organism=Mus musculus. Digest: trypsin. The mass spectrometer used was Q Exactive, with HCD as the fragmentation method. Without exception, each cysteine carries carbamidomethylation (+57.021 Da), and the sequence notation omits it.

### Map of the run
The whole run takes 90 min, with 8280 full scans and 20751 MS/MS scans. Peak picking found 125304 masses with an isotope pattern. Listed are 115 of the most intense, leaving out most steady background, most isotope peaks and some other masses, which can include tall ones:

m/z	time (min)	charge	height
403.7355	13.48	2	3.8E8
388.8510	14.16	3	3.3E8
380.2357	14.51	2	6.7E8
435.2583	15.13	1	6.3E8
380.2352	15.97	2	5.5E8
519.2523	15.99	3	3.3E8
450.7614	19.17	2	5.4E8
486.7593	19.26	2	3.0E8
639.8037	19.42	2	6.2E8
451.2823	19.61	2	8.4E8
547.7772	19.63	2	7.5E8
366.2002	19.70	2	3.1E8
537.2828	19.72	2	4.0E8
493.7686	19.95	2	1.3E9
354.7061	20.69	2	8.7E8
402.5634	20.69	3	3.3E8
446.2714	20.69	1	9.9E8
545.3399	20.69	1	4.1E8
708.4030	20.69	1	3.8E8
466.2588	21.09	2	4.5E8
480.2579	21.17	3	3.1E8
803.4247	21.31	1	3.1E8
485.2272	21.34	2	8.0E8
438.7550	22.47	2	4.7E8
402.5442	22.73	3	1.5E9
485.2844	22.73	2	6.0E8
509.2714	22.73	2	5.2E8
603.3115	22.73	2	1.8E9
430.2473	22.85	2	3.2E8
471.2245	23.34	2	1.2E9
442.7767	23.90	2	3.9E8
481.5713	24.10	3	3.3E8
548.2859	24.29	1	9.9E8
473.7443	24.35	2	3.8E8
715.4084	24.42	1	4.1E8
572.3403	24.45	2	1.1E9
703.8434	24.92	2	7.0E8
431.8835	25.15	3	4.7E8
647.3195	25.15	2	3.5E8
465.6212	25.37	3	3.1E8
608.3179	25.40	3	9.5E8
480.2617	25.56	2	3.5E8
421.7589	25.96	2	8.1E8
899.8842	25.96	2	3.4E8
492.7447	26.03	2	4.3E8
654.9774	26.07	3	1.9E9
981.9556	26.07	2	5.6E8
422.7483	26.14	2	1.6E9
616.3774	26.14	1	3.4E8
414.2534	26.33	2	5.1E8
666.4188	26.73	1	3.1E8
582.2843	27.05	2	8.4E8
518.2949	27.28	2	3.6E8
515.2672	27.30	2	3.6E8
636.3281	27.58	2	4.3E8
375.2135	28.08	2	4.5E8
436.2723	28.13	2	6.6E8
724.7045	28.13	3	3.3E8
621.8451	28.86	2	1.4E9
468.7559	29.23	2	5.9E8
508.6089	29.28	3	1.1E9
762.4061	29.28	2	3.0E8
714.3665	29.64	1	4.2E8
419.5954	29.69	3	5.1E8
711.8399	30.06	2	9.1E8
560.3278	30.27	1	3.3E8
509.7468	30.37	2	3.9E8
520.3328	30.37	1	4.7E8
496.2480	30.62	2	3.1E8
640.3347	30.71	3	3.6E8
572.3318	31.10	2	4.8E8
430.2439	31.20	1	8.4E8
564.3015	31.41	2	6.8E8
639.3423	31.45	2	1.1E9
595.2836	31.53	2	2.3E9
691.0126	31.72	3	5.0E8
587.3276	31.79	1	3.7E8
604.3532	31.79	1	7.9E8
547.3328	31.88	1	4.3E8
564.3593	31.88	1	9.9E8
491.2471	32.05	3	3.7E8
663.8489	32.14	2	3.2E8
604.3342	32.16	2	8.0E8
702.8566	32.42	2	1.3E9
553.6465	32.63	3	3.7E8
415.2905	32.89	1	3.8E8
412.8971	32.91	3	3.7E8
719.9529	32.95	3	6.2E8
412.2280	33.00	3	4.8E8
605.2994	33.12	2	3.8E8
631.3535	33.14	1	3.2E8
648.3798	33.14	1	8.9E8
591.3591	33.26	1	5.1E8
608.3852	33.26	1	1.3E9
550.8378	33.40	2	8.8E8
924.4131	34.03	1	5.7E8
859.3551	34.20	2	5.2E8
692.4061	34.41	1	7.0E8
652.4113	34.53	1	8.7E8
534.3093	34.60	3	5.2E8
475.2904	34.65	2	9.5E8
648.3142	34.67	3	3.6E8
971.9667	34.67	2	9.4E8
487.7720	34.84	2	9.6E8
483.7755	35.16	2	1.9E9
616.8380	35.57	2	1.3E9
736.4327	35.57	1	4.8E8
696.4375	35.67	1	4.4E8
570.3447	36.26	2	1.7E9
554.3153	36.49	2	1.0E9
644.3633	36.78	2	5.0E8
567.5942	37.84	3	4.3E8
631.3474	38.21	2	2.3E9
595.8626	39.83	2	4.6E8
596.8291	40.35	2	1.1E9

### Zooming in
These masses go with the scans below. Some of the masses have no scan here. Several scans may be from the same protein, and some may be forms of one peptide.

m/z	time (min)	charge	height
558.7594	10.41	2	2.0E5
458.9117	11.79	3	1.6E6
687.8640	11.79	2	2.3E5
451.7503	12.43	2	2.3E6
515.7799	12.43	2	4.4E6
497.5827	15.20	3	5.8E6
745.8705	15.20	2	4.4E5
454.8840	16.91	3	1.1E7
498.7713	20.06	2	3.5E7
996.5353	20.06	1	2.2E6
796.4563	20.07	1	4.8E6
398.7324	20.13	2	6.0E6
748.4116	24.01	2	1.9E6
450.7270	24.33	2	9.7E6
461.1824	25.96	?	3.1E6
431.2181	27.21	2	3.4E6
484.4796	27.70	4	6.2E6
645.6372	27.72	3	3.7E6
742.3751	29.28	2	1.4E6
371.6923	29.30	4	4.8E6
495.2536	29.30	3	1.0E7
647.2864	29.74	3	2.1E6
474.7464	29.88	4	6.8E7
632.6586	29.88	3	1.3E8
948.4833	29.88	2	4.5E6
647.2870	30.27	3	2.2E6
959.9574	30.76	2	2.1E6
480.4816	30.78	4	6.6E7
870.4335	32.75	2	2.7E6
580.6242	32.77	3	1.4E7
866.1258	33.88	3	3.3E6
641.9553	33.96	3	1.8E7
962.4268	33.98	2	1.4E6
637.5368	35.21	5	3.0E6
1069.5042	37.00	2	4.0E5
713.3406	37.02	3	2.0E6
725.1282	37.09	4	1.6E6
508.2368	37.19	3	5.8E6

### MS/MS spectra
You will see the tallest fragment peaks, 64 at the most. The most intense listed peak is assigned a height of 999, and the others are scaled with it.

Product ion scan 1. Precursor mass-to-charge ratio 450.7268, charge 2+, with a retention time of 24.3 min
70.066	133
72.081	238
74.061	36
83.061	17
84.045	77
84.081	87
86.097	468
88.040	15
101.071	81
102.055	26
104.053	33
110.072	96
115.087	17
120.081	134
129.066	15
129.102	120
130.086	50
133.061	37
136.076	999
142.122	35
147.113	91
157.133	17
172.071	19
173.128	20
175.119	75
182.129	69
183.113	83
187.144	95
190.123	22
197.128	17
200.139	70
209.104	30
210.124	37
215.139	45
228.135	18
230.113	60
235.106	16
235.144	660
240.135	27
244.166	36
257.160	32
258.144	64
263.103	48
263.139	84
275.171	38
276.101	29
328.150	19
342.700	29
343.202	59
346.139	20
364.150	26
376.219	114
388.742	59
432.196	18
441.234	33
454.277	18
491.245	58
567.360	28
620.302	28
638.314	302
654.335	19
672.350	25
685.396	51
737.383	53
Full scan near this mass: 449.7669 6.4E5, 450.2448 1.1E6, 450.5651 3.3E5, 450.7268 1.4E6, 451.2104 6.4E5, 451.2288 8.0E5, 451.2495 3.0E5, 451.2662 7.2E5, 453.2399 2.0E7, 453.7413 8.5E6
Candidate: YVFDTQK
Certainty: near certain, 99%
Protein: Selenocysteine-specific elongation factor (Eefsec, Q9JHW4)
Annotated peaks: 72.081: imm. V, 74.061: imm. T, 84.045: imm. Q-NH3, 84.081: imm. K-NH3, 88.040: imm. D, 101.071: imm. Q, 120.081: imm. F, 129.102: y1-H2O, 130.086: y1-NH3, 136.076: imm. Y, 147.113: y1, 230.113: internal TQ, 235.106: internal FD-CO, 235.144: a2, 257.160: y2-H2O, 258.144: y2-NH3, 263.103: internal FD, 263.139: b2, 275.171: y2, 346.139: internal FDT-H2O, 364.150: internal FDT, 376.219: y3, 491.245: y4, 620.302: y5-H2O, 638.314: y5, 737.383: y6

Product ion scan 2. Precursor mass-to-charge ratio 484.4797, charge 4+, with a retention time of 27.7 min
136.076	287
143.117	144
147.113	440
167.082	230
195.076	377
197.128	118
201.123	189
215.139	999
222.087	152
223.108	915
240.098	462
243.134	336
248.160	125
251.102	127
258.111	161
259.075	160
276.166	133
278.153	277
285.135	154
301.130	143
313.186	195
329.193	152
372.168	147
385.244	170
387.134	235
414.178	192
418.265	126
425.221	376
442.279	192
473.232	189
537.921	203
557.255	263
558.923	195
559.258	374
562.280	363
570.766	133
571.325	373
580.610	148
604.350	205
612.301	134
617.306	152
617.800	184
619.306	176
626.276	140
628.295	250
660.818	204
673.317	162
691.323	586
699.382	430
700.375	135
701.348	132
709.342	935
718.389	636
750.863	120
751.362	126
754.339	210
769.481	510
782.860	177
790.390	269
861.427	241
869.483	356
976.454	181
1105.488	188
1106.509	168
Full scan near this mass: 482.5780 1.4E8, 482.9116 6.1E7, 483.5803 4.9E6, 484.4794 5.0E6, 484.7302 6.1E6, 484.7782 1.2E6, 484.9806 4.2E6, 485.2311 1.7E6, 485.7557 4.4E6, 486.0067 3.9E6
Candidate: LEQM[+15.9949]PSKEDAVEHFMK
Certainty: near certain, 99%
Protein: a variant or close relative of Poly [ADP-ribose] polymerase 1 (Parp1, P11103)
Annotated peaks: 147.113: y1, 215.139: a2, 243.134: b2, 278.153: y2, 313.186: internal PSK, 414.178: internal EHF, 425.221: y3, 473.232: y12+++, 557.255: internal PSKED, 562.280: y4, 617.306: y10++, 628.295: internal PSKEDA, 660.818: y11++, 673.317: y5-H2O, 691.323: y5, 709.342: y12++, 750.863: y13-CH4SO++, 751.362: y13-CH4SO++ isotope, 782.860: y13++, 790.390: y6, 861.427: y7, 976.454: y8, 1105.488: y9

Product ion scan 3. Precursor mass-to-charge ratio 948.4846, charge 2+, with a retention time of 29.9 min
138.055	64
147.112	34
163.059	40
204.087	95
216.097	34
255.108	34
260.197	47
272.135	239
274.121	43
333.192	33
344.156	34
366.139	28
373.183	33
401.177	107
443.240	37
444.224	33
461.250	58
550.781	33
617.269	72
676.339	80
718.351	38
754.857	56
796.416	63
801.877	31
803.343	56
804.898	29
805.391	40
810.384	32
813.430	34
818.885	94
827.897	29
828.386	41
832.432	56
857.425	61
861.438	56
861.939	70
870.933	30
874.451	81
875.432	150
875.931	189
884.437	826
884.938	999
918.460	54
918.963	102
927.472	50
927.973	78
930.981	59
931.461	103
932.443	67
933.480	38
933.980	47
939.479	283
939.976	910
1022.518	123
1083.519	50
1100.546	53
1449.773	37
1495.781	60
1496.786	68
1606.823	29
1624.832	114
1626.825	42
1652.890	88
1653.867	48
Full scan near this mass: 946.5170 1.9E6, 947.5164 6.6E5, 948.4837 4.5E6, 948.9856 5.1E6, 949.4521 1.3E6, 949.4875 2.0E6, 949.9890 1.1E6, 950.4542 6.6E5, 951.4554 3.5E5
Candidate: RDELGFRPEYSASQLK
Certainty: near certain, 99%
Protein: Poly [ADP-ribose] polymerase 1 (Parp1, P11103)
Annotated peaks: 147.112: y1, 216.097: internal SQ, 255.108: b2-NH3, 260.197: y2, 272.135: b2, 373.183: a3, 401.177: b3, 550.781: b9++, 718.351: b6, 754.857: b13++, 796.416: y7, 810.384: b14-NH3++, 818.885: b14++, 857.425: b7-NH3, 861.438: y15-H2O++, 861.939: y15-H2O++ isotope, 874.451: b7, 875.432: b15++, 875.931: b15++ isotope, 939.479: precursor-H2O++, 939.976: precursor-NH3++, 1022.518: y9, 1083.519: b9-NH3, 1100.546: b9, 1495.781: y13, 1496.786: y13 isotope, 1606.823: y14-H2O, 1624.832: y14

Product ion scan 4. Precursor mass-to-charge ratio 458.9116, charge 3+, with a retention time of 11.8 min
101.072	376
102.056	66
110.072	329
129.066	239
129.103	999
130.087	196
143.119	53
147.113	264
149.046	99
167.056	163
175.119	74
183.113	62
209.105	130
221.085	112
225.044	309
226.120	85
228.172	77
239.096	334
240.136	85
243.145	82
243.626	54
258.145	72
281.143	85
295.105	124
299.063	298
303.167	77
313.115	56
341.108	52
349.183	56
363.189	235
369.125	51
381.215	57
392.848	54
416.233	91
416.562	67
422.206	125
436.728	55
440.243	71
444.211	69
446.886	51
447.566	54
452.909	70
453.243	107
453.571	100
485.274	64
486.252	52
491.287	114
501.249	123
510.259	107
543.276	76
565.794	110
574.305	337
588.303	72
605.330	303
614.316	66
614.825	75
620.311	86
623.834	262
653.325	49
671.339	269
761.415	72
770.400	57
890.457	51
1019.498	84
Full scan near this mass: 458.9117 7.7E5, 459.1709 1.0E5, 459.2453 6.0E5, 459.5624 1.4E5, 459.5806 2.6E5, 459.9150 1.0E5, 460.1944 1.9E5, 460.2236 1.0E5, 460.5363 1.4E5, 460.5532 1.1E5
Candidate: GAVKEEGVNKSEK
Certainty: near certain, 99%
Protein: a variant or close relative of Poly [ADP-ribose] polymerase 1 (Parp1, P11103)
Annotated peaks: 101.072: a2, 102.056: imm. E, 129.066: b2, 129.103: y1-H2O, 130.087: y1-NH3, 147.113: y1, 228.172: internal VK, 243.145: internal NK, 258.145: y2-H2O, 303.167: y5++, 363.189: y3, 381.215: y7++, 436.728: y8-H2O++, 444.211: internal KEEG, 452.909: precursor-H2O+++, 453.243: precursor-NH3+++, 485.274: b5, 491.287: y4, 501.249: y9-H2O++, 510.259: y9++, 565.794: y10-NH3++, 574.305: y10++, 588.303: y5-NH3, 605.330: y5, 614.316: b6, 614.825: y11-H2O++, 623.834: y11++, 653.325: b7-H2O, 671.339: b7, 761.415: y7, 770.400: b8, 890.457: y8, 1019.498: y9

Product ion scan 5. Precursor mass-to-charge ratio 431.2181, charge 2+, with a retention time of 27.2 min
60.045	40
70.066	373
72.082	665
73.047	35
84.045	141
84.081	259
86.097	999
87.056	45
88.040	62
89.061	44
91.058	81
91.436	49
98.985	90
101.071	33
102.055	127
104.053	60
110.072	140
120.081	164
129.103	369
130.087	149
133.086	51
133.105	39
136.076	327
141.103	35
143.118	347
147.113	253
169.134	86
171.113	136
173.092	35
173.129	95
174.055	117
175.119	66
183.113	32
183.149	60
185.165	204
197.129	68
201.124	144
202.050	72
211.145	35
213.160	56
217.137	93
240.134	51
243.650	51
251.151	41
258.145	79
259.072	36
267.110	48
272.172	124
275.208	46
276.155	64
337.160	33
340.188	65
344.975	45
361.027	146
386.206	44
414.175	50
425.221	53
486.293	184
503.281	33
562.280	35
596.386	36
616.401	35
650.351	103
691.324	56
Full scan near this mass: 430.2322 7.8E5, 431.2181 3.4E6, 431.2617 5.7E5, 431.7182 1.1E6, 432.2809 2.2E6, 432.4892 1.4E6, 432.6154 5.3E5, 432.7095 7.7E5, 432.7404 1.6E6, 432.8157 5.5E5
Candidate: AVEHFMK
Certainty: toss-up, 45%
Protein: a variant or close relative of Poly [ADP-ribose] polymerase 1 (Parp1, P11103), if the peptide is right
Annotated peaks: 72.082: imm. V, 84.045: imm. E-H2O, 84.081: imm. K-NH3, 102.055: imm. E, 104.053: imm. M, 110.072: imm. H, 120.081: imm. F, 129.103: y1-H2O, 130.087: y1-NH3, 143.118: a2, 147.113: y1, 171.113: b2, 337.160: y5-H2O++, 414.175: internal EHF, 425.221: y3, 562.280: y4, 691.324: y5

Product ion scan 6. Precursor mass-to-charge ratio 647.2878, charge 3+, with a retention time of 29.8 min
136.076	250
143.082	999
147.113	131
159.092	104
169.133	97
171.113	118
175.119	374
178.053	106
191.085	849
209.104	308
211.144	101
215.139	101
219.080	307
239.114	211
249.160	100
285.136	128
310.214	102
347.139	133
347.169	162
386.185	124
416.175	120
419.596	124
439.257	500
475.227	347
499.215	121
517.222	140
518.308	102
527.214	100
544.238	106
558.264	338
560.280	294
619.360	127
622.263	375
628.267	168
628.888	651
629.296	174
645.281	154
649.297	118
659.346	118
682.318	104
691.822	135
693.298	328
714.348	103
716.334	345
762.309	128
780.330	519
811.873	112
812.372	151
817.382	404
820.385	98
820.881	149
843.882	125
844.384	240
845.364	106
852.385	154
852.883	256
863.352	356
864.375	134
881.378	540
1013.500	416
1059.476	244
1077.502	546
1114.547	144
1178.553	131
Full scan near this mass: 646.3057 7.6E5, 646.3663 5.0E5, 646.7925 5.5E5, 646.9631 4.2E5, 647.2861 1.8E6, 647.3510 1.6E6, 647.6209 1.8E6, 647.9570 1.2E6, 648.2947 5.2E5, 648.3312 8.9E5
Candidate: SMQMFHTPVTSAM[+15.9949]QGDR
Certainty: near certain, 99%
Protein: Selenocysteine-specific elongation factor (Eefsec, Q9JHW4)
Annotated peaks: 175.119: y1, 191.085: a2, 219.080: b2, 347.139: b3, 347.169: y3, 386.185: internal FHT, 416.175: internal MFH, 475.227: y4, 517.222: internal MFHT, 544.238: internal QMFH, 558.264: y5-CH4SO, 622.263: y5, 649.297: y12-H2O++, 693.298: y6, 716.334: y7-CH4SO, 762.309: b6, 780.330: y7, 817.382: y8-CH4SO, 852.385: y15-H2O++, 852.883: y15-NH3++, 863.352: b7, 881.378: y8, 1013.500: y10-CH4SO, 1059.476: b9, 1077.502: y10, 1114.547: y11-CH4SO, 1178.553: y11

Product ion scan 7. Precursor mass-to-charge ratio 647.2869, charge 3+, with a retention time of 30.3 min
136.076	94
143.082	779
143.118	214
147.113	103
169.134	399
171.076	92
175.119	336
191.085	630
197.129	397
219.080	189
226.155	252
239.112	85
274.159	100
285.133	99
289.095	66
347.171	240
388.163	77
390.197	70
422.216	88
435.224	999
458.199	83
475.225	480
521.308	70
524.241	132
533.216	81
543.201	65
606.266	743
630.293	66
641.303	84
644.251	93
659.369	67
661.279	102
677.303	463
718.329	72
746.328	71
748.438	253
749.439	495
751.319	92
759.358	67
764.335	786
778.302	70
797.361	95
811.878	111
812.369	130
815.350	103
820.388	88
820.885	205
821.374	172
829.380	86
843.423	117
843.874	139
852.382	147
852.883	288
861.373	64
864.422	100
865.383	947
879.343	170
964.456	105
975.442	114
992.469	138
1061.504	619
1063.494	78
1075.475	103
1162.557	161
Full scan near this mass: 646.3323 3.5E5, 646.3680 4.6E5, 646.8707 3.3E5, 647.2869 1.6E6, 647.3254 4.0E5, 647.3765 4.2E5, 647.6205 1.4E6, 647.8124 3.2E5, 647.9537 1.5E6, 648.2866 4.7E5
The same precursor as scan 6 and at about the same time. A modification may sit on another residue here, which would move the fragments between the two sites. Recurring here: that scan's b2, y1, y3 and y4.
Candidate: SMQM[+15.9949]FHTPVTSAMQGDR
Certainty: near certain, 99%
Protein: Selenocysteine-specific elongation factor (Eefsec, Q9JHW4)
Annotated peaks: 169.134: internal PV-CO, 175.119: y1, 191.085: a2, 197.129: internal PV, 219.080: b2, 239.112: internal HT, 285.133: internal FH, 347.171: y3, 388.163: internal AMQG, 458.199: y4-NH3, 475.225: y4, 533.216: internal M[+15.9949]FHT, 606.266: y5, 641.303: y12-H2O++, 677.303: y6, 746.328: y7-H2O, 764.335: y7, 778.302: b6, 815.350: b7-CH4SO, 852.382: y15-H2O++, 852.883: y15-NH3++, 865.383: y8, 879.343: b7, 964.456: y9, 1061.504: y10, 1075.475: b9, 1162.557: y11

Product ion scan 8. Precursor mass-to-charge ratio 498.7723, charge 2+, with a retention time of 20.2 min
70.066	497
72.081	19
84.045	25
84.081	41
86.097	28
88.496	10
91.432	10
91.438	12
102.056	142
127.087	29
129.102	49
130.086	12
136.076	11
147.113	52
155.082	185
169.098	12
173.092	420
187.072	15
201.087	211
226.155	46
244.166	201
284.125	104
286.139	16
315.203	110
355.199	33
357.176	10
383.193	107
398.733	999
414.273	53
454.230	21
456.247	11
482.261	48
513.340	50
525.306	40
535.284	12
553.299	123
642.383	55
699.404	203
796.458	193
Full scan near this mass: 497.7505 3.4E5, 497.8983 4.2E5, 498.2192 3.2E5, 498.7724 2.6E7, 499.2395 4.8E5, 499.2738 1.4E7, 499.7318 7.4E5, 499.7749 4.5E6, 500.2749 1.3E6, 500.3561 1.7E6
Candidate: AEPGEVVAPK
Certainty: near certain, 99%
Protein: a variant or close relative of Poly [ADP-ribose] polymerase 1 (Parp1, P11103)
Annotated peaks: 70.066: imm. P, 72.081: imm. V, 84.045: imm. E-H2O, 84.081: imm. K-NH3, 102.056: imm. E, 127.087: internal PG-CO, 129.102: y1-H2O, 130.086: y1-NH3, 147.113: y1, 155.082: internal PG, 169.098: internal AP, 173.092: a2, 187.072: internal GE, 201.087: b2, 226.155: y2-H2O, 244.166: y2, 284.125: internal EPG, 286.139: internal GEV, 315.203: y3, 383.193: internal PGEV, 398.733: y8++, 414.273: y4, 482.261: internal PGEVV, 513.340: y5, 553.299: internal PGEVVA, 642.383: y6, 699.404: y7, 796.458: y8

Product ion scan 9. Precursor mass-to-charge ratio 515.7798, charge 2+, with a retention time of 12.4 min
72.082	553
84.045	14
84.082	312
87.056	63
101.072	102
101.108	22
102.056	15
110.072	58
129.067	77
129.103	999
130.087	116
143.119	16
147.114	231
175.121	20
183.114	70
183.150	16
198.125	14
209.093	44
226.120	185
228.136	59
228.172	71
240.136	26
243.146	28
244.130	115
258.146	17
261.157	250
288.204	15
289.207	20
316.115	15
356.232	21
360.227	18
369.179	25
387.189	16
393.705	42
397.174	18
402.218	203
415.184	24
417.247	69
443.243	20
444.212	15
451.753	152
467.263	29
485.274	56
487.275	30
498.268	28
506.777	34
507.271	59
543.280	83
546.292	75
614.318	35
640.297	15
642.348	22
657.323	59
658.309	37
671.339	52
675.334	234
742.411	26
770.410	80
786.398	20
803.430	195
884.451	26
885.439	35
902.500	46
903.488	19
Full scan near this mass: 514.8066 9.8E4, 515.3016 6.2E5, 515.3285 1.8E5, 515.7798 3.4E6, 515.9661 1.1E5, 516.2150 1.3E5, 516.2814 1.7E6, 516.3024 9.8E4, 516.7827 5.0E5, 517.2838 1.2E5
Against scan 4, the neutral mass is about 344.17 Da lighter. Shared peaks include scan 4's b2, b5, b6, b7, b8 and y1. Moved by the same mass, divided by the ion's charge: scan 4's y5 to 261.157 (y2 here), y7 to 417.247 (y4 here), y8 to 546.292 (y5 here), y9 to 675.334 (y6 here), y10++ to 402.218 (y7++ here).
Candidate: GAVKEEGVNK
Certainty: near certain, 99%
Protein: a variant or close relative of Poly [ADP-ribose] polymerase 1 (Parp1, P11103)
Annotated peaks: 72.082: imm. V, 84.045: imm. E-H2O, 84.082: imm. K-NH3, 87.056: imm. N, 101.072: a2, 101.108: imm. K, 102.056: imm. E, 129.067: b2, 129.103: y1-H2O, 130.087: y1-NH3, 147.114: y1, 228.136: b3, 228.172: internal VK, 240.136: internal KE-H2O, 243.146: y2-H2O, 244.130: y2-NH3, 258.146: internal KE, 261.157: y2, 316.115: internal EEG, 356.232: b4, 360.227: y3, 369.179: internal KEE-H2O, 387.189: internal KEE, 393.705: y7-NH3++, 402.218: y7++, 415.184: internal EEGV, 417.247: y4, 443.243: y8-NH3++, 444.212: internal KEEG, 451.753: y8++, 467.263: b5-H2O, 485.274: b5, 487.275: y9++, 506.777: precursor-H2O++, 507.271: precursor-NH3++, 546.292: y5, 614.318: b6, 657.323: y6-H2O, 658.309: y6-NH3, 671.339: b7, 675.334: y6, 742.411: a8, 770.410: b8, 786.398: y7-NH3, 803.430: y7, 884.451: b9, 902.500: y8

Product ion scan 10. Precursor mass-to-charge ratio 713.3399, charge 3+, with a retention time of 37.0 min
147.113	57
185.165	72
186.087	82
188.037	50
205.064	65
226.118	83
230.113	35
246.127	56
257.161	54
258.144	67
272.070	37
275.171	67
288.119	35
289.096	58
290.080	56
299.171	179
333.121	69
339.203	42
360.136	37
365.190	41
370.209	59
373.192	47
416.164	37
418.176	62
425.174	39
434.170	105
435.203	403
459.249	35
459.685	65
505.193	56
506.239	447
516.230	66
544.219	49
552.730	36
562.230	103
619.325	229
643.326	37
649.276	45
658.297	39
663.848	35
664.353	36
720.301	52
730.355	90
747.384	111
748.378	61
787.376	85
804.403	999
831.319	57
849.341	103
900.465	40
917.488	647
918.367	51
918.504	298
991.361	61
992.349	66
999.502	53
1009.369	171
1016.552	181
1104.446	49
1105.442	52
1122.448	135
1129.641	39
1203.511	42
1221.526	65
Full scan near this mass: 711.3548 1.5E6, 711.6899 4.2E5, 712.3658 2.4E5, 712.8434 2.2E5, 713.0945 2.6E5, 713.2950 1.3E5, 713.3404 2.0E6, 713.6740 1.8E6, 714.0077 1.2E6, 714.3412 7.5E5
Candidate: GM[+15.9949]QTQSAECLVIGQIACQK
Certainty: near certain, 99%
Protein: Selenocysteine-specific elongation factor (Eefsec, Q9JHW4)
Annotated peaks: 147.113: y1, 186.087: internal GQ, 205.064: b2, 230.113: internal QT, 257.161: y2-H2O, 258.144: y2-NH3, 272.070: internal EC-H2O, 275.171: y2, 288.119: internal SAE, 289.096: internal CQ, 290.080: internal EC, 299.171: internal IGQ, 333.121: b3, 360.136: internal ACQ, 370.209: internal GQIA, 373.192: internal CLV, 416.164: b4-H2O, 418.176: y3-NH3, 434.170: b4, 435.203: y3, 459.249: y8++, 506.239: y4, 544.219: b5-H2O, 562.230: b5, 619.325: y5, 720.301: b7, 730.355: y6-NH3, 747.384: y6, 787.376: y7-NH3, 804.403: y7, 849.341: b8, 900.465: y8-NH3, 917.488: y8, 991.361: b9-H2O, 992.349: b9-NH3, 1009.369: b9, 1016.552: y9, 1104.446: b10-H2O, 1105.442: b10-H2O isotope, 1122.448: b10, 1129.641: y10, 1203.511: b11-H2O, 1221.526: b11

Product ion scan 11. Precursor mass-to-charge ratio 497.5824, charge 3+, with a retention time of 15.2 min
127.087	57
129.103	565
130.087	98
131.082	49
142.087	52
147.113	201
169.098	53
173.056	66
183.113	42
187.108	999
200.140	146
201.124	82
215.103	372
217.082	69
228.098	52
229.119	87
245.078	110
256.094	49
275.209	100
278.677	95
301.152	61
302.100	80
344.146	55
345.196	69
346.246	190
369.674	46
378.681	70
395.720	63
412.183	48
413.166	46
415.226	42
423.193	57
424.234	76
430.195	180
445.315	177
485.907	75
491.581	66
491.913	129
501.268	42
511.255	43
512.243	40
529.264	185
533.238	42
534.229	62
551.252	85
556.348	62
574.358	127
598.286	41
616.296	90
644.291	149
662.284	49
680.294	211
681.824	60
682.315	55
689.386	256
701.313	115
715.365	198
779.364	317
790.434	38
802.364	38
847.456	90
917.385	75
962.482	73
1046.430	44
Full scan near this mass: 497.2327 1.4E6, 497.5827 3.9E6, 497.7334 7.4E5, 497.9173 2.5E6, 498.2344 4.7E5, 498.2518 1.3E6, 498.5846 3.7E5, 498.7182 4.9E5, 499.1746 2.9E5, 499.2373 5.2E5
Candidate: KGDEVDGTDEVAKK
Certainty: near certain, 99%
Protein: Poly [ADP-ribose] polymerase 1 (Parp1, P11103)
Annotated peaks: 129.103: y1-H2O, 130.087: y1-NH3, 147.113: y1, 169.098: b2-NH3, 173.056: internal GD, 200.140: internal AK, 201.124: internal EV-CO, 217.082: internal TD, 229.119: internal EV, 245.078: internal DE, 275.209: y2, 278.677: y5-H2O++, 301.152: b3, 302.100: internal GDE, 344.146: internal DEV, 345.196: y6++, 346.246: y3, 395.720: y7++, 412.183: b4-H2O, 413.166: b4-NH3, 415.226: y8-H2O++, 424.234: y8++, 430.195: b4, 445.315: y4, 491.581: precursor-H2O+++, 491.913: precursor-NH3+++, 501.268: a5, 511.255: b5-H2O, 529.264: b5, 556.348: y5-H2O, 574.358: y5, 616.296: a6, 644.291: b6, 681.824: y13++, 689.386: y6, 701.313: b7, 790.434: y7, 802.364: b8, 847.456: y8, 917.385: b9, 962.482: y9, 1046.430: b10
Probable second peptide in the scan: DVVEQM[+15.9949]EK (2+, m/z 497.23): 215.103: b2, 423.193: y3, 551.252: y4, 680.294: y5, 779.364: y6

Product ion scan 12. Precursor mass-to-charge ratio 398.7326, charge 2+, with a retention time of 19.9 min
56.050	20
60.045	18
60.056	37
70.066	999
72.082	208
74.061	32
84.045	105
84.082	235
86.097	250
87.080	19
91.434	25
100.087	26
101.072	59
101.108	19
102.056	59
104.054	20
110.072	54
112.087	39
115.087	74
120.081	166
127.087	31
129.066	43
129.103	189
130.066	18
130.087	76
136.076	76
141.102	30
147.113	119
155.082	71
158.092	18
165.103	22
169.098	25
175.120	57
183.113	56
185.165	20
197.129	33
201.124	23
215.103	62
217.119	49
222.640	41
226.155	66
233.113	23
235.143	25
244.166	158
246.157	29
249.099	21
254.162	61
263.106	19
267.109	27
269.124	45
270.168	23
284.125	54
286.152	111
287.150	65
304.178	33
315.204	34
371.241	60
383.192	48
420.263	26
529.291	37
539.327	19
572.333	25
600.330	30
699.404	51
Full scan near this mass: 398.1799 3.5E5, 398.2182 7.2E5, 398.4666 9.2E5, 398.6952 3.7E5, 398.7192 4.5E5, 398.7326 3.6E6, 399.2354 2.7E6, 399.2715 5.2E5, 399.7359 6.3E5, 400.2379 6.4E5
Relative to scan 8, the neutral mass is about 200.08 Da lighter. Recurring here: scan 8's y1, y2, y3 and y7.
Candidate: PGEVVAPK
Certainty: near certain, 99%
Protein: a variant or close relative of Poly [ADP-ribose] polymerase 1 (Parp1, P11103)
Annotated peaks: 70.066: imm. P, 72.082: imm. V, 84.045: imm. E-H2O, 84.082: imm. K-NH3, 101.108: imm. K, 102.056: imm. E, 127.087: a2, 129.103: y1-H2O, 130.087: y1-NH3, 141.102: internal AP-CO, 147.113: y1, 155.082: b2, 169.098: internal AP, 226.155: y2-H2O, 244.166: y2, 284.125: b3, 315.204: y3, 383.192: b4, 699.404: y7

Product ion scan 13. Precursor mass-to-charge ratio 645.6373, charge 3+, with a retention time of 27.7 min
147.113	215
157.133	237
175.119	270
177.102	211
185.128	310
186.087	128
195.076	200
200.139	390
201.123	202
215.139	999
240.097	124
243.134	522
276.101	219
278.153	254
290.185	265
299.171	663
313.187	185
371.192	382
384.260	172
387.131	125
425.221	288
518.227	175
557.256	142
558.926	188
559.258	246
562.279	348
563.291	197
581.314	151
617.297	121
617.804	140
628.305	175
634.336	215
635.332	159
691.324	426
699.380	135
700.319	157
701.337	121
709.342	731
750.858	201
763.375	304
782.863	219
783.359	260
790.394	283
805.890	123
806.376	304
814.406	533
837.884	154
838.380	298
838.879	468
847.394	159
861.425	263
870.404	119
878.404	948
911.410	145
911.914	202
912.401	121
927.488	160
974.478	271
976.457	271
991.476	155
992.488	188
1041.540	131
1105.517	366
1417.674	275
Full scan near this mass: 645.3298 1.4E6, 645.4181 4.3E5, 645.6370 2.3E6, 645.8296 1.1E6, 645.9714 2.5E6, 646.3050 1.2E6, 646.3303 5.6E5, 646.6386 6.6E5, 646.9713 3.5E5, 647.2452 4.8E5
The same neutral mass as scan 2, at another charge and at about the same time. Shared peaks include scan 2's y4, y5, y6, y7, y8, y10++, y12++ and y13++.
Candidate: LEQM[+15.9949]PSKEDAVEHFMK
Certainty: near certain, 99%
Protein: a variant or close relative of Poly [ADP-ribose] polymerase 1 (Parp1, P11103)
Annotated peaks: 147.113: y1, 215.139: a2, 243.134: b2, 278.153: y2, 313.187: internal PSK, 371.192: b3, 425.221: y3, 518.227: b4, 557.256: internal PSKED, 562.279: y4, 617.297: y10++, 617.804: y10++ isotope, 691.324: y5, 709.342: y12++, 750.858: y13-CH4SO++, 782.863: y13++, 783.359: y13++ isotope, 790.394: y6, 837.884: y14-H2O++, 838.380: y14-NH3++, 838.879: y14-NH3++ isotope, 861.425: y7, 911.410: y15++, 911.914: y15++ isotope, 976.457: y8, 1417.674: y12

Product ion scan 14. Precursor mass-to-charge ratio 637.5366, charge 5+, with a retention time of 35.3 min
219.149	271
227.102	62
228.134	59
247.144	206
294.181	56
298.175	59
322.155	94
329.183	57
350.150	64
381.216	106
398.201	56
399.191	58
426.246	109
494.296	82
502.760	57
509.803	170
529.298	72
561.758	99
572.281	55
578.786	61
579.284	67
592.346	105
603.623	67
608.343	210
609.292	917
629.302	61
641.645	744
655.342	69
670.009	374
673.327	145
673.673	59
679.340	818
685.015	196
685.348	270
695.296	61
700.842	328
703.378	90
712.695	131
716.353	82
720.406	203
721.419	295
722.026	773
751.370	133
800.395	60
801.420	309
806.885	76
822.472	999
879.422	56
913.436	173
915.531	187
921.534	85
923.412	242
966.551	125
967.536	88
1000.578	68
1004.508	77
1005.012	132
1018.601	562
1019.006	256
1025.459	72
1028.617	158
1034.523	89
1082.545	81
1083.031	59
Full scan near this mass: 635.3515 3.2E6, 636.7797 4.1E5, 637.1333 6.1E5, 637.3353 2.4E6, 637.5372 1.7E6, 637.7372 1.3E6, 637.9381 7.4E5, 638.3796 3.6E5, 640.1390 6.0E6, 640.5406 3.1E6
Candidate: AGRGETTKPEEGTERPEPIQPVTLNLSFK isolated at M+2
Certainty: near certain, 98%
Protein: Selenocysteine-specific elongation factor (Eefsec, Q9JHW4)
Annotated peaks: 227.102: internal PE, 228.134: internal LN, 294.181: y2, 298.175: internal PVT, 329.183: internal TLN, 381.216: y3, 494.296: y4, 509.803: y9++, 572.281: b6, 578.786: b11++, 579.284: b11++ isotope, 608.343: y5, 609.292: b17+++, 641.645: b18+++, 673.327: b7, 679.340: b19+++, 721.419: y6, 722.026: b20+++, 800.395: b15++, 801.420: b8, 822.472: y7, 913.436: b17++, 921.534: y8, 1000.578: y9-H2O, 1018.601: y9, 1082.545: b20++

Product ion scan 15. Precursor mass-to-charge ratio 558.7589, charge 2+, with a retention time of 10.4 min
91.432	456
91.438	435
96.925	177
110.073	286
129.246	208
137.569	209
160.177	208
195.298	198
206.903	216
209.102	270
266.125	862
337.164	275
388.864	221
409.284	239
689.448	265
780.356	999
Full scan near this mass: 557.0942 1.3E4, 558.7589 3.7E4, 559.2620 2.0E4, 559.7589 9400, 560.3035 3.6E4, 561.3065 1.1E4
Candidate: AGHAPGGHCPR
Certainty: toss-up, 60%
Protein: Selenocysteine-specific elongation factor (Eefsec, Q9JHW4), if the peptide is right
Annotated peaks: 110.073: imm. H, 209.102: internal HA, 266.125: b3, 337.164: b4, 780.356: y7

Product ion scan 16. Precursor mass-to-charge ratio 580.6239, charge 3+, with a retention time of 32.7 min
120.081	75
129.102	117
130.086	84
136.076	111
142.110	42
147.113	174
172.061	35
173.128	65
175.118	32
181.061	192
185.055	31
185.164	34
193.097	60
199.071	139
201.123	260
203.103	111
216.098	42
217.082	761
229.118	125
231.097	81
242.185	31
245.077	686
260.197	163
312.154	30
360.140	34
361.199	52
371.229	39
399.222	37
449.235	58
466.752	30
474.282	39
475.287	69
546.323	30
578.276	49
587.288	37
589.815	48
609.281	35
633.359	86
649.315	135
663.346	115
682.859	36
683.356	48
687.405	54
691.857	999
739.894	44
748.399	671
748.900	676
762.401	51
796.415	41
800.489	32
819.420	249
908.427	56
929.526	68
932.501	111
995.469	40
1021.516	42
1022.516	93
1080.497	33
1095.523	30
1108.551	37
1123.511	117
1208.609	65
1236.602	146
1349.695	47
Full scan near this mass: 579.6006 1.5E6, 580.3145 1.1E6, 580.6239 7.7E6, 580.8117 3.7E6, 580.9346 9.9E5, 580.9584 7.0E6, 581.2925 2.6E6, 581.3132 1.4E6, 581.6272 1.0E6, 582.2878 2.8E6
Against scan 3, this peptide measures about 156.10 Da lighter. Shared peaks include scan 3's y1, y2, y7 and y9. Moved by the same mass: scan 3's b3 to 245.077 (b2 here).
Candidate: DELGFRPEYSASQLK
Certainty: near certain, 99%
Protein: Poly [ADP-ribose] polymerase 1 (Parp1, P11103)
Annotated peaks: 120.081: imm. F, 129.102: y1-H2O, 130.086: y1-NH3, 136.076: imm. Y, 147.113: y1, 216.098: internal SQ, 217.082: a2, 242.185: y2-H2O, 245.077: b2, 260.197: y2, 361.199: internal GFR, 371.229: y3-NH3, 474.282: internal LGFR, 475.287: y4, 546.323: y5, 589.815: y10++, 633.359: y6, 663.346: y11++, 691.857: y12++, 748.399: y13++, 748.900: y13++ isotope, 796.415: y7, 1022.516: y9
Probable second peptide in the scan: DIIGLAETGSGK (2+, m/z 580.81): 229.118: b2, 399.222: b4, 449.235: y5, 578.276: y6, 649.315: y7, 762.401: y8, 819.420: y9, 932.501: y10

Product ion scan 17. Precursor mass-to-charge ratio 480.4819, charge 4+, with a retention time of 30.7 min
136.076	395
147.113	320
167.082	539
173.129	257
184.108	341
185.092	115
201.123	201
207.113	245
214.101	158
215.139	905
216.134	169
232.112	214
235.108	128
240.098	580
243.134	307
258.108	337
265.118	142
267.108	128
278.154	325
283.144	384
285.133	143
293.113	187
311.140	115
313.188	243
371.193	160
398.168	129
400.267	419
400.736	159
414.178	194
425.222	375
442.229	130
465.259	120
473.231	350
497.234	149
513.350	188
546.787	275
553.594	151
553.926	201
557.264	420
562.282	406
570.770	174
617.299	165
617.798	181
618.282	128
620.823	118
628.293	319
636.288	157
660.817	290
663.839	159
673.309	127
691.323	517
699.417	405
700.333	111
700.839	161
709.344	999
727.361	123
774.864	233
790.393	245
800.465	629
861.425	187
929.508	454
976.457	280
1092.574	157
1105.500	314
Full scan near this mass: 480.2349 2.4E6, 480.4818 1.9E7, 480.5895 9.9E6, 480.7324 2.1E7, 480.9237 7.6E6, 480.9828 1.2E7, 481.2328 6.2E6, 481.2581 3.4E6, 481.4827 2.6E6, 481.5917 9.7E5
Compared with scan 2, the neutral mass is about 15.99 Da lighter. The peaks in common include that scan's y6, y7, y8, y9, y10++, y11++, y12++ and y12+++. Moved by the same mass, divided by the ion's charge: that scan's y13++ to 774.864.
Candidate: LEQMPSKEDAVEHFMK
Certainty: near certain, 99%
Protein: a variant or close relative of Poly [ADP-ribose] polymerase 1 (Parp1, P11103)
Annotated peaks: 147.113: y1, 215.139: a2, 243.134: b2, 278.154: y2, 313.188: internal PSK, 371.193: b3, 414.178: internal EHF, 425.222: y3, 442.229: internal PSKE, 473.231: y12+++, 562.282: y4, 617.299: y10++, 617.798: y10++ isotope, 628.293: internal PSKEDA, 660.817: y11++, 673.309: y5-H2O, 691.323: y5, 700.333: y12-H2O++, 700.839: y12-H2O++ isotope, 709.344: y12++, 774.864: y13++, 790.393: y6, 861.425: y7, 976.457: y8, 1105.500: y9
Probable second peptide in the scan: LSFYETGEIPRK (3+, m/z 480.59): 201.123: b2, 400.267: y3, 513.350: y4, 699.417: y6, 800.465: y7, 929.508: y8, 1092.574: y9

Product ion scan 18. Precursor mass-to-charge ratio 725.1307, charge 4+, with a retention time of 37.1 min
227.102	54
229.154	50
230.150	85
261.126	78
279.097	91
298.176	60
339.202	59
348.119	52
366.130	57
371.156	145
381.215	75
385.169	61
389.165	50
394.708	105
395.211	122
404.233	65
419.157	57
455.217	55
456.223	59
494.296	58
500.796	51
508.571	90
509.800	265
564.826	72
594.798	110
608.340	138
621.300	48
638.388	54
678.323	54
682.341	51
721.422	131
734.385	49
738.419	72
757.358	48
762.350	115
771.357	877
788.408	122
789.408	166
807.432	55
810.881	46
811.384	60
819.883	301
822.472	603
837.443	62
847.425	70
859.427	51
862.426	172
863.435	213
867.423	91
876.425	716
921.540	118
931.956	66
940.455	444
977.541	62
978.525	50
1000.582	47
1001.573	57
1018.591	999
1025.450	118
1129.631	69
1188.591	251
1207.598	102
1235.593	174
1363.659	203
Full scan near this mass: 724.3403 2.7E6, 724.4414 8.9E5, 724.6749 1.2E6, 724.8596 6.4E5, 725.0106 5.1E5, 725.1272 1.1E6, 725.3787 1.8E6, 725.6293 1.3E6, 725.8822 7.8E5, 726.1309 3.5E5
Candidate: GETTKPEEGTERPEPIQPVTLNLSFK
Certainty: very likely, 90%
Protein: Selenocysteine-specific elongation factor (Eefsec, Q9JHW4)
Annotated peaks: 227.102: internal PE, 230.150: internal TK, 298.176: internal PVT, 339.202: internal PIQ, 371.156: b4-H2O, 381.215: y3, 389.165: b4, 494.296: y4, 500.796: y9-H2O++, 509.800: y9++, 564.826: y10-H2O++, 608.340: y5, 638.388: internal PVTLNL, 721.422: y6, 762.350: b14-H2O++, 771.357: b14++, 810.881: b15-H2O++, 811.384: b15-H2O++ isotope, 819.883: b15++, 822.472: y7, 867.423: b16-H2O++, 876.425: b16++, 921.540: y8, 940.455: b17++, 1000.582: y9-H2O, 1001.573: y9-NH3, 1018.591: y9, 1129.631: y10-NH3

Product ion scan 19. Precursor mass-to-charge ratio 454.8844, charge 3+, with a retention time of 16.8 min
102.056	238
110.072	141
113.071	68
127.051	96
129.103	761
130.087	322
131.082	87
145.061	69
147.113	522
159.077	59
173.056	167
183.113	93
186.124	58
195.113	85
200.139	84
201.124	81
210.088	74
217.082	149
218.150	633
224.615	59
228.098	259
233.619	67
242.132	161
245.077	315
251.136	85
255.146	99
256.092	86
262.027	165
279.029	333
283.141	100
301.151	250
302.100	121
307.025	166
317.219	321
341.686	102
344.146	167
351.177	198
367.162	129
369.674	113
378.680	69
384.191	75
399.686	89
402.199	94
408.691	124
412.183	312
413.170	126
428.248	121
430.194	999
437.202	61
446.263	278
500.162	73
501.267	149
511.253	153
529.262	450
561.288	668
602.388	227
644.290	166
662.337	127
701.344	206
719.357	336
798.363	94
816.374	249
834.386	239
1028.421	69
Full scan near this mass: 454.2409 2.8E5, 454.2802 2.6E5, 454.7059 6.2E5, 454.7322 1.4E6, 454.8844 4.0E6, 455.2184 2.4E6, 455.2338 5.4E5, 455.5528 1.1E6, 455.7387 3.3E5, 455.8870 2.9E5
Relative to scan 11, this peptide measures about 128.09 Da lighter. Shared peaks include that scan's b3, b4, b5, b6 and y1. Shifted by that mass: that scan's y3 to 218.150 (y2 here), y4 to 317.219 (y3 here), y5 to 446.263 (y4 here), y6 to 561.288 (y5 here), y7 to 662.337 (y6 here).
Candidate: KGDEVDGTDEVAK
Certainty: near certain, 99%
Protein: Poly [ADP-ribose] polymerase 1 (Parp1, P11103)
Annotated peaks: 102.056: imm. E, 129.103: y1-H2O, 130.087: y1-NH3, 131.082: internal GT-CO, 145.061: internal GD-CO, 147.113: y1, 159.077: internal GT, 173.056: internal GD, 186.124: b2, 200.139: y2-H2O, 201.124: y2-NH3, 217.082: internal TD, 218.150: y2, 245.077: internal DE, 283.141: b3-H2O, 301.151: b3, 302.100: internal GDE, 317.219: y3, 344.146: internal DEV, 351.177: y7-H2O++, 402.199: a4, 408.691: y8-H2O++, 412.183: b4-H2O, 413.170: b4-NH3, 428.248: y4-H2O, 430.194: b4, 446.263: y4, 501.267: a5, 511.253: b5-H2O, 529.262: b5, 561.288: y5, 644.290: b6, 662.337: y6, 701.344: y7-H2O, 719.357: y7, 816.374: y8-H2O, 834.386: y8, 1028.421: b10-H2O

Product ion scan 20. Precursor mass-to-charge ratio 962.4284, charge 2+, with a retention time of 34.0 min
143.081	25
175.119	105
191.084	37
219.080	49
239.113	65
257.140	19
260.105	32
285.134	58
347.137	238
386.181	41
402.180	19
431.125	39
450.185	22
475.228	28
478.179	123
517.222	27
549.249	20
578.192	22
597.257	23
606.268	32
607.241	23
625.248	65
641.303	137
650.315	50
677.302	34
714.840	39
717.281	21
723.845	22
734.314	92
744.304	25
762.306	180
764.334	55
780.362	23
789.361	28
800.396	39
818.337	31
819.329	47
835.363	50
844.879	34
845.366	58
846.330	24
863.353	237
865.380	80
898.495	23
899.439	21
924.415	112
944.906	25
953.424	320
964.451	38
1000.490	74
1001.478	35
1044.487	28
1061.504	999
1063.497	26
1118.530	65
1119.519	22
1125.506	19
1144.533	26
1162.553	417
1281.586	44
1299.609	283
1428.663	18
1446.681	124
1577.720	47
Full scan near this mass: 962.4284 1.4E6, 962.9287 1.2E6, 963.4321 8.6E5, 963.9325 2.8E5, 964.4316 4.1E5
Compared with scan 7, this peptide measures about 16.00 Da lighter. Shared peaks include that scan's y4, y5, y6, y7, y8, y9, y10 and y11. Moved by the same mass: that scan's b6 to 762.306, b7 to 863.353.
Candidate: SMQMFHTPVTSAMQGDR
Certainty: near certain, 99%
Protein: Selenocysteine-specific elongation factor (Eefsec, Q9JHW4)
Annotated peaks: 175.119: y1, 191.084: a2, 219.080: b2, 239.113: internal HT, 257.140: internal FH-CO, 260.105: internal MQ, 285.134: internal FH, 347.137: b3, 386.181: internal FHT, 450.185: a4, 475.228: y4, 478.179: b4, 517.222: internal MFHT, 597.257: a5, 606.268: y5, 607.241: b5-H2O, 625.248: b5, 641.303: y12-H2O++, 650.315: y12++, 677.302: y6, 714.840: y13-H2O++, 723.845: y13++, 734.314: a6, 744.304: b6-H2O, 762.306: b6, 764.334: y7, 780.362: y14-H2O++, 835.363: a7, 844.879: y15-NH3++, 846.330: b7-NH3, 863.353: b7, 865.380: y8, 953.424: precursor-H2O++, 964.451: y9, 1044.487: y10-NH3, 1061.504: y10, 1144.533: y11-H2O, 1162.553: y11, 1281.586: y12-H2O, 1299.609: y12, 1428.663: y13-H2O, 1446.681: y13

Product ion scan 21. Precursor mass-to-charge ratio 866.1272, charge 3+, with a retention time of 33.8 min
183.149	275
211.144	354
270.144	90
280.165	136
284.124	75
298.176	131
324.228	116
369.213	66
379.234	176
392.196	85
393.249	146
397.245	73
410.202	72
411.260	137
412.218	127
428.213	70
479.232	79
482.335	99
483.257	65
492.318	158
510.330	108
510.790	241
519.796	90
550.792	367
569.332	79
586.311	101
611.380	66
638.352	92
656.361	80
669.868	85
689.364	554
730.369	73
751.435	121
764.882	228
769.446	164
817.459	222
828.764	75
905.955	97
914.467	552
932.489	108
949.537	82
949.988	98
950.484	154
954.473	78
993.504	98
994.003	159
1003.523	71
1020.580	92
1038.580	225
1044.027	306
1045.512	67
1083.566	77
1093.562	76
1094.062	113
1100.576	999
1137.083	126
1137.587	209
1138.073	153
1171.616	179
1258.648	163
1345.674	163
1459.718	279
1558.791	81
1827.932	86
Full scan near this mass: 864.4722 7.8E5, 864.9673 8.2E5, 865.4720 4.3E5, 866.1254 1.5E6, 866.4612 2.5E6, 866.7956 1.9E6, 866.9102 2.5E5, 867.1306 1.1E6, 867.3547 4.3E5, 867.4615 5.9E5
Candidate: LPLSVTSAPTAVNSSAPADKPLSNMK
Certainty: near certain, 98%
Protein: a variant or close relative of Poly [ADP-ribose] polymerase 1 (Parp1, P11103)
Annotated peaks: 183.149: a2, 211.144: b2, 270.144: internal APT, 280.165: internal PLS-H2O, 284.124: internal PAD, 298.176: internal PLS, 324.228: b3, 369.213: internal PTAV, 392.196: y3, 393.249: b4-H2O, 397.245: internal PLSV, 411.260: b4, 412.218: internal PADK, 479.232: y4, 482.335: a5, 483.257: internal PTAVN, 492.318: b5-H2O, 510.330: b5, 550.792: y10++, 586.311: y11++, 611.380: b6, 689.364: y6, 730.369: y14++, 751.435: b8-H2O, 769.446: b8, 817.459: y7, 905.955: y18-NH3++, 914.467: y18++, 932.489: y8, 949.537: b10-H2O, 949.988: y19++, 950.484: y19++ isotope, 993.504: y20++, 994.003: y20++ isotope, 1003.523: y9, 1020.580: b11-H2O, 1038.580: b11, 1044.027: y21++, 1093.562: y22++, 1094.062: y22++ isotope, 1100.576: y10, 1137.083: y23++, 1137.587: y23++ isotope, 1171.616: y11, 1258.648: y12, 1345.674: y13, 1459.718: y14, 1558.791: y15, 1827.932: y18

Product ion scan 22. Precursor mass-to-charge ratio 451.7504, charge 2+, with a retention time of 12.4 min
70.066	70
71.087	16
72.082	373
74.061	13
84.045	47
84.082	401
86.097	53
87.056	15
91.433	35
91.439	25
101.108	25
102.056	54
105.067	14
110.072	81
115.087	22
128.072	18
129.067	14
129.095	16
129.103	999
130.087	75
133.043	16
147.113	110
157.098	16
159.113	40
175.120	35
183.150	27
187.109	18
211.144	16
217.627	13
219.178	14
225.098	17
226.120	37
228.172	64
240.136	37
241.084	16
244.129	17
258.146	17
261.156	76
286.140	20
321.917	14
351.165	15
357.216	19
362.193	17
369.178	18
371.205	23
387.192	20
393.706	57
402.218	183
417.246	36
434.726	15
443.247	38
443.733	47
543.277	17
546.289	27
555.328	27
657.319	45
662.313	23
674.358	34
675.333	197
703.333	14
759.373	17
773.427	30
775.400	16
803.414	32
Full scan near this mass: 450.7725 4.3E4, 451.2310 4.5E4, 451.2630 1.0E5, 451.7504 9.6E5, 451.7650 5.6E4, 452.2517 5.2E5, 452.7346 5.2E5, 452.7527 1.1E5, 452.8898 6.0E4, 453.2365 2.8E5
Against scan 9, this peptide measures about 128.06 Da lighter. The two peak together, so the shorter may have broken off the longer in the ion source. Shared peaks include that scan's y1, y2, y4, y5, y6 and y7++. Shifted by that mass: scan 9's b4 to 228.172 (b2 here), b5 to 357.216 (b3 here), b7 to 543.277 (b5 here).
Candidate: VKEEGVNK
Certainty: near certain, 99%
Protein: a variant or close relative of Poly [ADP-ribose] polymerase 1 (Parp1, P11103)
Annotated peaks: 72.082: imm. V, 84.045: imm. E-H2O, 84.082: imm. K-NH3, 87.056: imm. N, 101.108: imm. K, 102.056: imm. E, 129.103: y1-H2O, 130.087: y1-NH3, 147.113: y1, 211.144: b2-NH3, 228.172: b2, 244.129: y2-NH3, 261.156: y2, 286.140: internal EGV, 357.216: b3, 393.706: y7-NH3++, 402.218: y7++, 417.246: y4, 543.277: b5, 546.289: y5, 657.319: y6-H2O, 675.333: y6

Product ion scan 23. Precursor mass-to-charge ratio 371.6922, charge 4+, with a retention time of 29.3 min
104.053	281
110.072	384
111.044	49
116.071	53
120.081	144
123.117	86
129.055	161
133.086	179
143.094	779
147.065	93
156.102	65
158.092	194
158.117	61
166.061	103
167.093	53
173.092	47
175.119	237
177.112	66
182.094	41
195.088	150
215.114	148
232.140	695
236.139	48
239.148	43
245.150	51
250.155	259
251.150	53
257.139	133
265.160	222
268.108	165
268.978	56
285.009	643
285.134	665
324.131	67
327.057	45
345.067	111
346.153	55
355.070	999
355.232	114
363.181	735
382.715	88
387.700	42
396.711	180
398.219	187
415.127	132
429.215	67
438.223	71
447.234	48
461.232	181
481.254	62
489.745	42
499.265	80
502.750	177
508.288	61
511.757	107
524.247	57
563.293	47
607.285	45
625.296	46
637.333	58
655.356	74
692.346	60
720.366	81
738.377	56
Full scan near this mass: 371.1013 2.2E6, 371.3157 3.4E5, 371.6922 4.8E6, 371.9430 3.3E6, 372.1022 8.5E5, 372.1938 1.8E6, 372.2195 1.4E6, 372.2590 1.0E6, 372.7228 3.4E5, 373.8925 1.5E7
Candidate: FHITVGHETVMGR
Certainty: near certain, 99%
Protein: Selenocysteine-specific elongation factor (Eefsec, Q9JHW4)
Annotated peaks: 104.053: imm. M, 110.072: imm. H, 120.081: imm. F, 158.092: y1-NH3, 167.093: internal GH-CO, 175.119: y1, 182.094: y3++, 195.088: internal GH, 215.114: y2-NH3, 232.140: y2, 251.150: internal HI, 257.139: a2, 285.134: b2, 324.131: internal GHE, 346.153: y3-NH3, 363.181: y3, 396.711: b7++, 398.219: b3, 461.232: b8++, 481.254: b4-H2O, 499.265: b4, 502.750: b9-H2O++, 511.757: b9++, 563.293: y5, 655.356: b6, 692.346: y6

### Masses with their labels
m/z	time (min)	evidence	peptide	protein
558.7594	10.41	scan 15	AGHAPGGHCPR (uncertain)	Eefsec, if the peptide is right
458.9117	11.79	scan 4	GAVKEEGVNKSEK	a variant or close relative of Parp1
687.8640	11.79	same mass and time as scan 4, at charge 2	GAVKEEGVNKSEK	a variant or close relative of Parp1
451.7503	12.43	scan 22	VKEEGVNK	a variant or close relative of Parp1
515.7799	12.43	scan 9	GAVKEEGVNK	a variant or close relative of Parp1
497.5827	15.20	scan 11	KGDEVDGTDEVAKK	Parp1
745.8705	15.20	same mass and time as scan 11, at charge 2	KGDEVDGTDEVAKK	Parp1
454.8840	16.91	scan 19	KGDEVDGTDEVAK	Parp1
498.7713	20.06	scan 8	AEPGEVVAPK	a variant or close relative of Parp1
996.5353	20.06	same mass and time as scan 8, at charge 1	AEPGEVVAPK	a variant or close relative of Parp1
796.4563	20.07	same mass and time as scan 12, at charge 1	PGEVVAPK	a variant or close relative of Parp1
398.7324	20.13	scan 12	PGEVVAPK	a variant or close relative of Parp1
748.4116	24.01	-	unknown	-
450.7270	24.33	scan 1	YVFDTQK	Eefsec
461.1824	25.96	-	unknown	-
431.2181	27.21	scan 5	AVEHFMK (only a guess)	a variant or close relative of Parp1, if the peptide is right
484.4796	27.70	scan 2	LEQM[+15.9949]PSKEDAVEHFMK	a variant or close relative of Parp1
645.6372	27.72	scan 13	LEQM[+15.9949]PSKEDAVEHFMK	a variant or close relative of Parp1
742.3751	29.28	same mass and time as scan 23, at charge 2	FHITVGHETVMGR	Eefsec
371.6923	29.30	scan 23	FHITVGHETVMGR	Eefsec
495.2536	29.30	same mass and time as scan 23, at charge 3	FHITVGHETVMGR	Eefsec
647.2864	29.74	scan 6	SMQMFHTPVTSAM[+15.9949]QGDR	Eefsec
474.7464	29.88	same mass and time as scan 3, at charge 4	RDELGFRPEYSASQLK	Parp1
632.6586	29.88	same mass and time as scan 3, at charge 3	RDELGFRPEYSASQLK	Parp1
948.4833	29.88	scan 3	RDELGFRPEYSASQLK	Parp1
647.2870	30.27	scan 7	SMQM[+15.9949]FHTPVTSAMQGDR	Eefsec
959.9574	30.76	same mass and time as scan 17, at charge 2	LEQMPSKEDAVEHFMK	a variant or close relative of Parp1
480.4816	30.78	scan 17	LEQMPSKEDAVEHFMK	a variant or close relative of Parp1
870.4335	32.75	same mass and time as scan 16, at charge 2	DELGFRPEYSASQLK	Parp1
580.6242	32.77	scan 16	DELGFRPEYSASQLK	Parp1
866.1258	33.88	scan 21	LPLSVTSAPTAVNSSAPADKPLSNMK	a variant or close relative of Parp1
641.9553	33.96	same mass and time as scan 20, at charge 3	SMQMFHTPVTSAMQGDR	Eefsec
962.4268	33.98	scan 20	SMQMFHTPVTSAMQGDR	Eefsec
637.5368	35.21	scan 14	AGRGETTKPEEGTERPEPIQPVTLNLSFK isolated at M+2	Eefsec
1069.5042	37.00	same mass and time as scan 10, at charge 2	GM[+15.9949]QTQSAECLVIGQIACQK	Eefsec
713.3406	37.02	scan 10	GM[+15.9949]QTQSAECLVIGQIACQK	Eefsec
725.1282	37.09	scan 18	GETTKPEEGTERPEPIQPVTLNLSFK	Eefsec
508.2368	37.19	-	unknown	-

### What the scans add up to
- Scans 1, 6, 7, 10, 14, 18, 20 and 23: 6 peptides of Selenocysteine-specific elongation factor (Eefsec, Q9JHW4). These scans cover residues 108-126, 255-271, 321-333, 541-569 and 571-577 of its 583 residues. Scan 15 may belong here too.
- Scans 2, 3, 4, 8, 9, 11, 12, 13, 16, 17, 19, 21 and 22: 11 peptides of Poly [ADP-ribose] polymerase 1 (Parp1, P11103) or of its close relatives. Scan 5 may belong here too.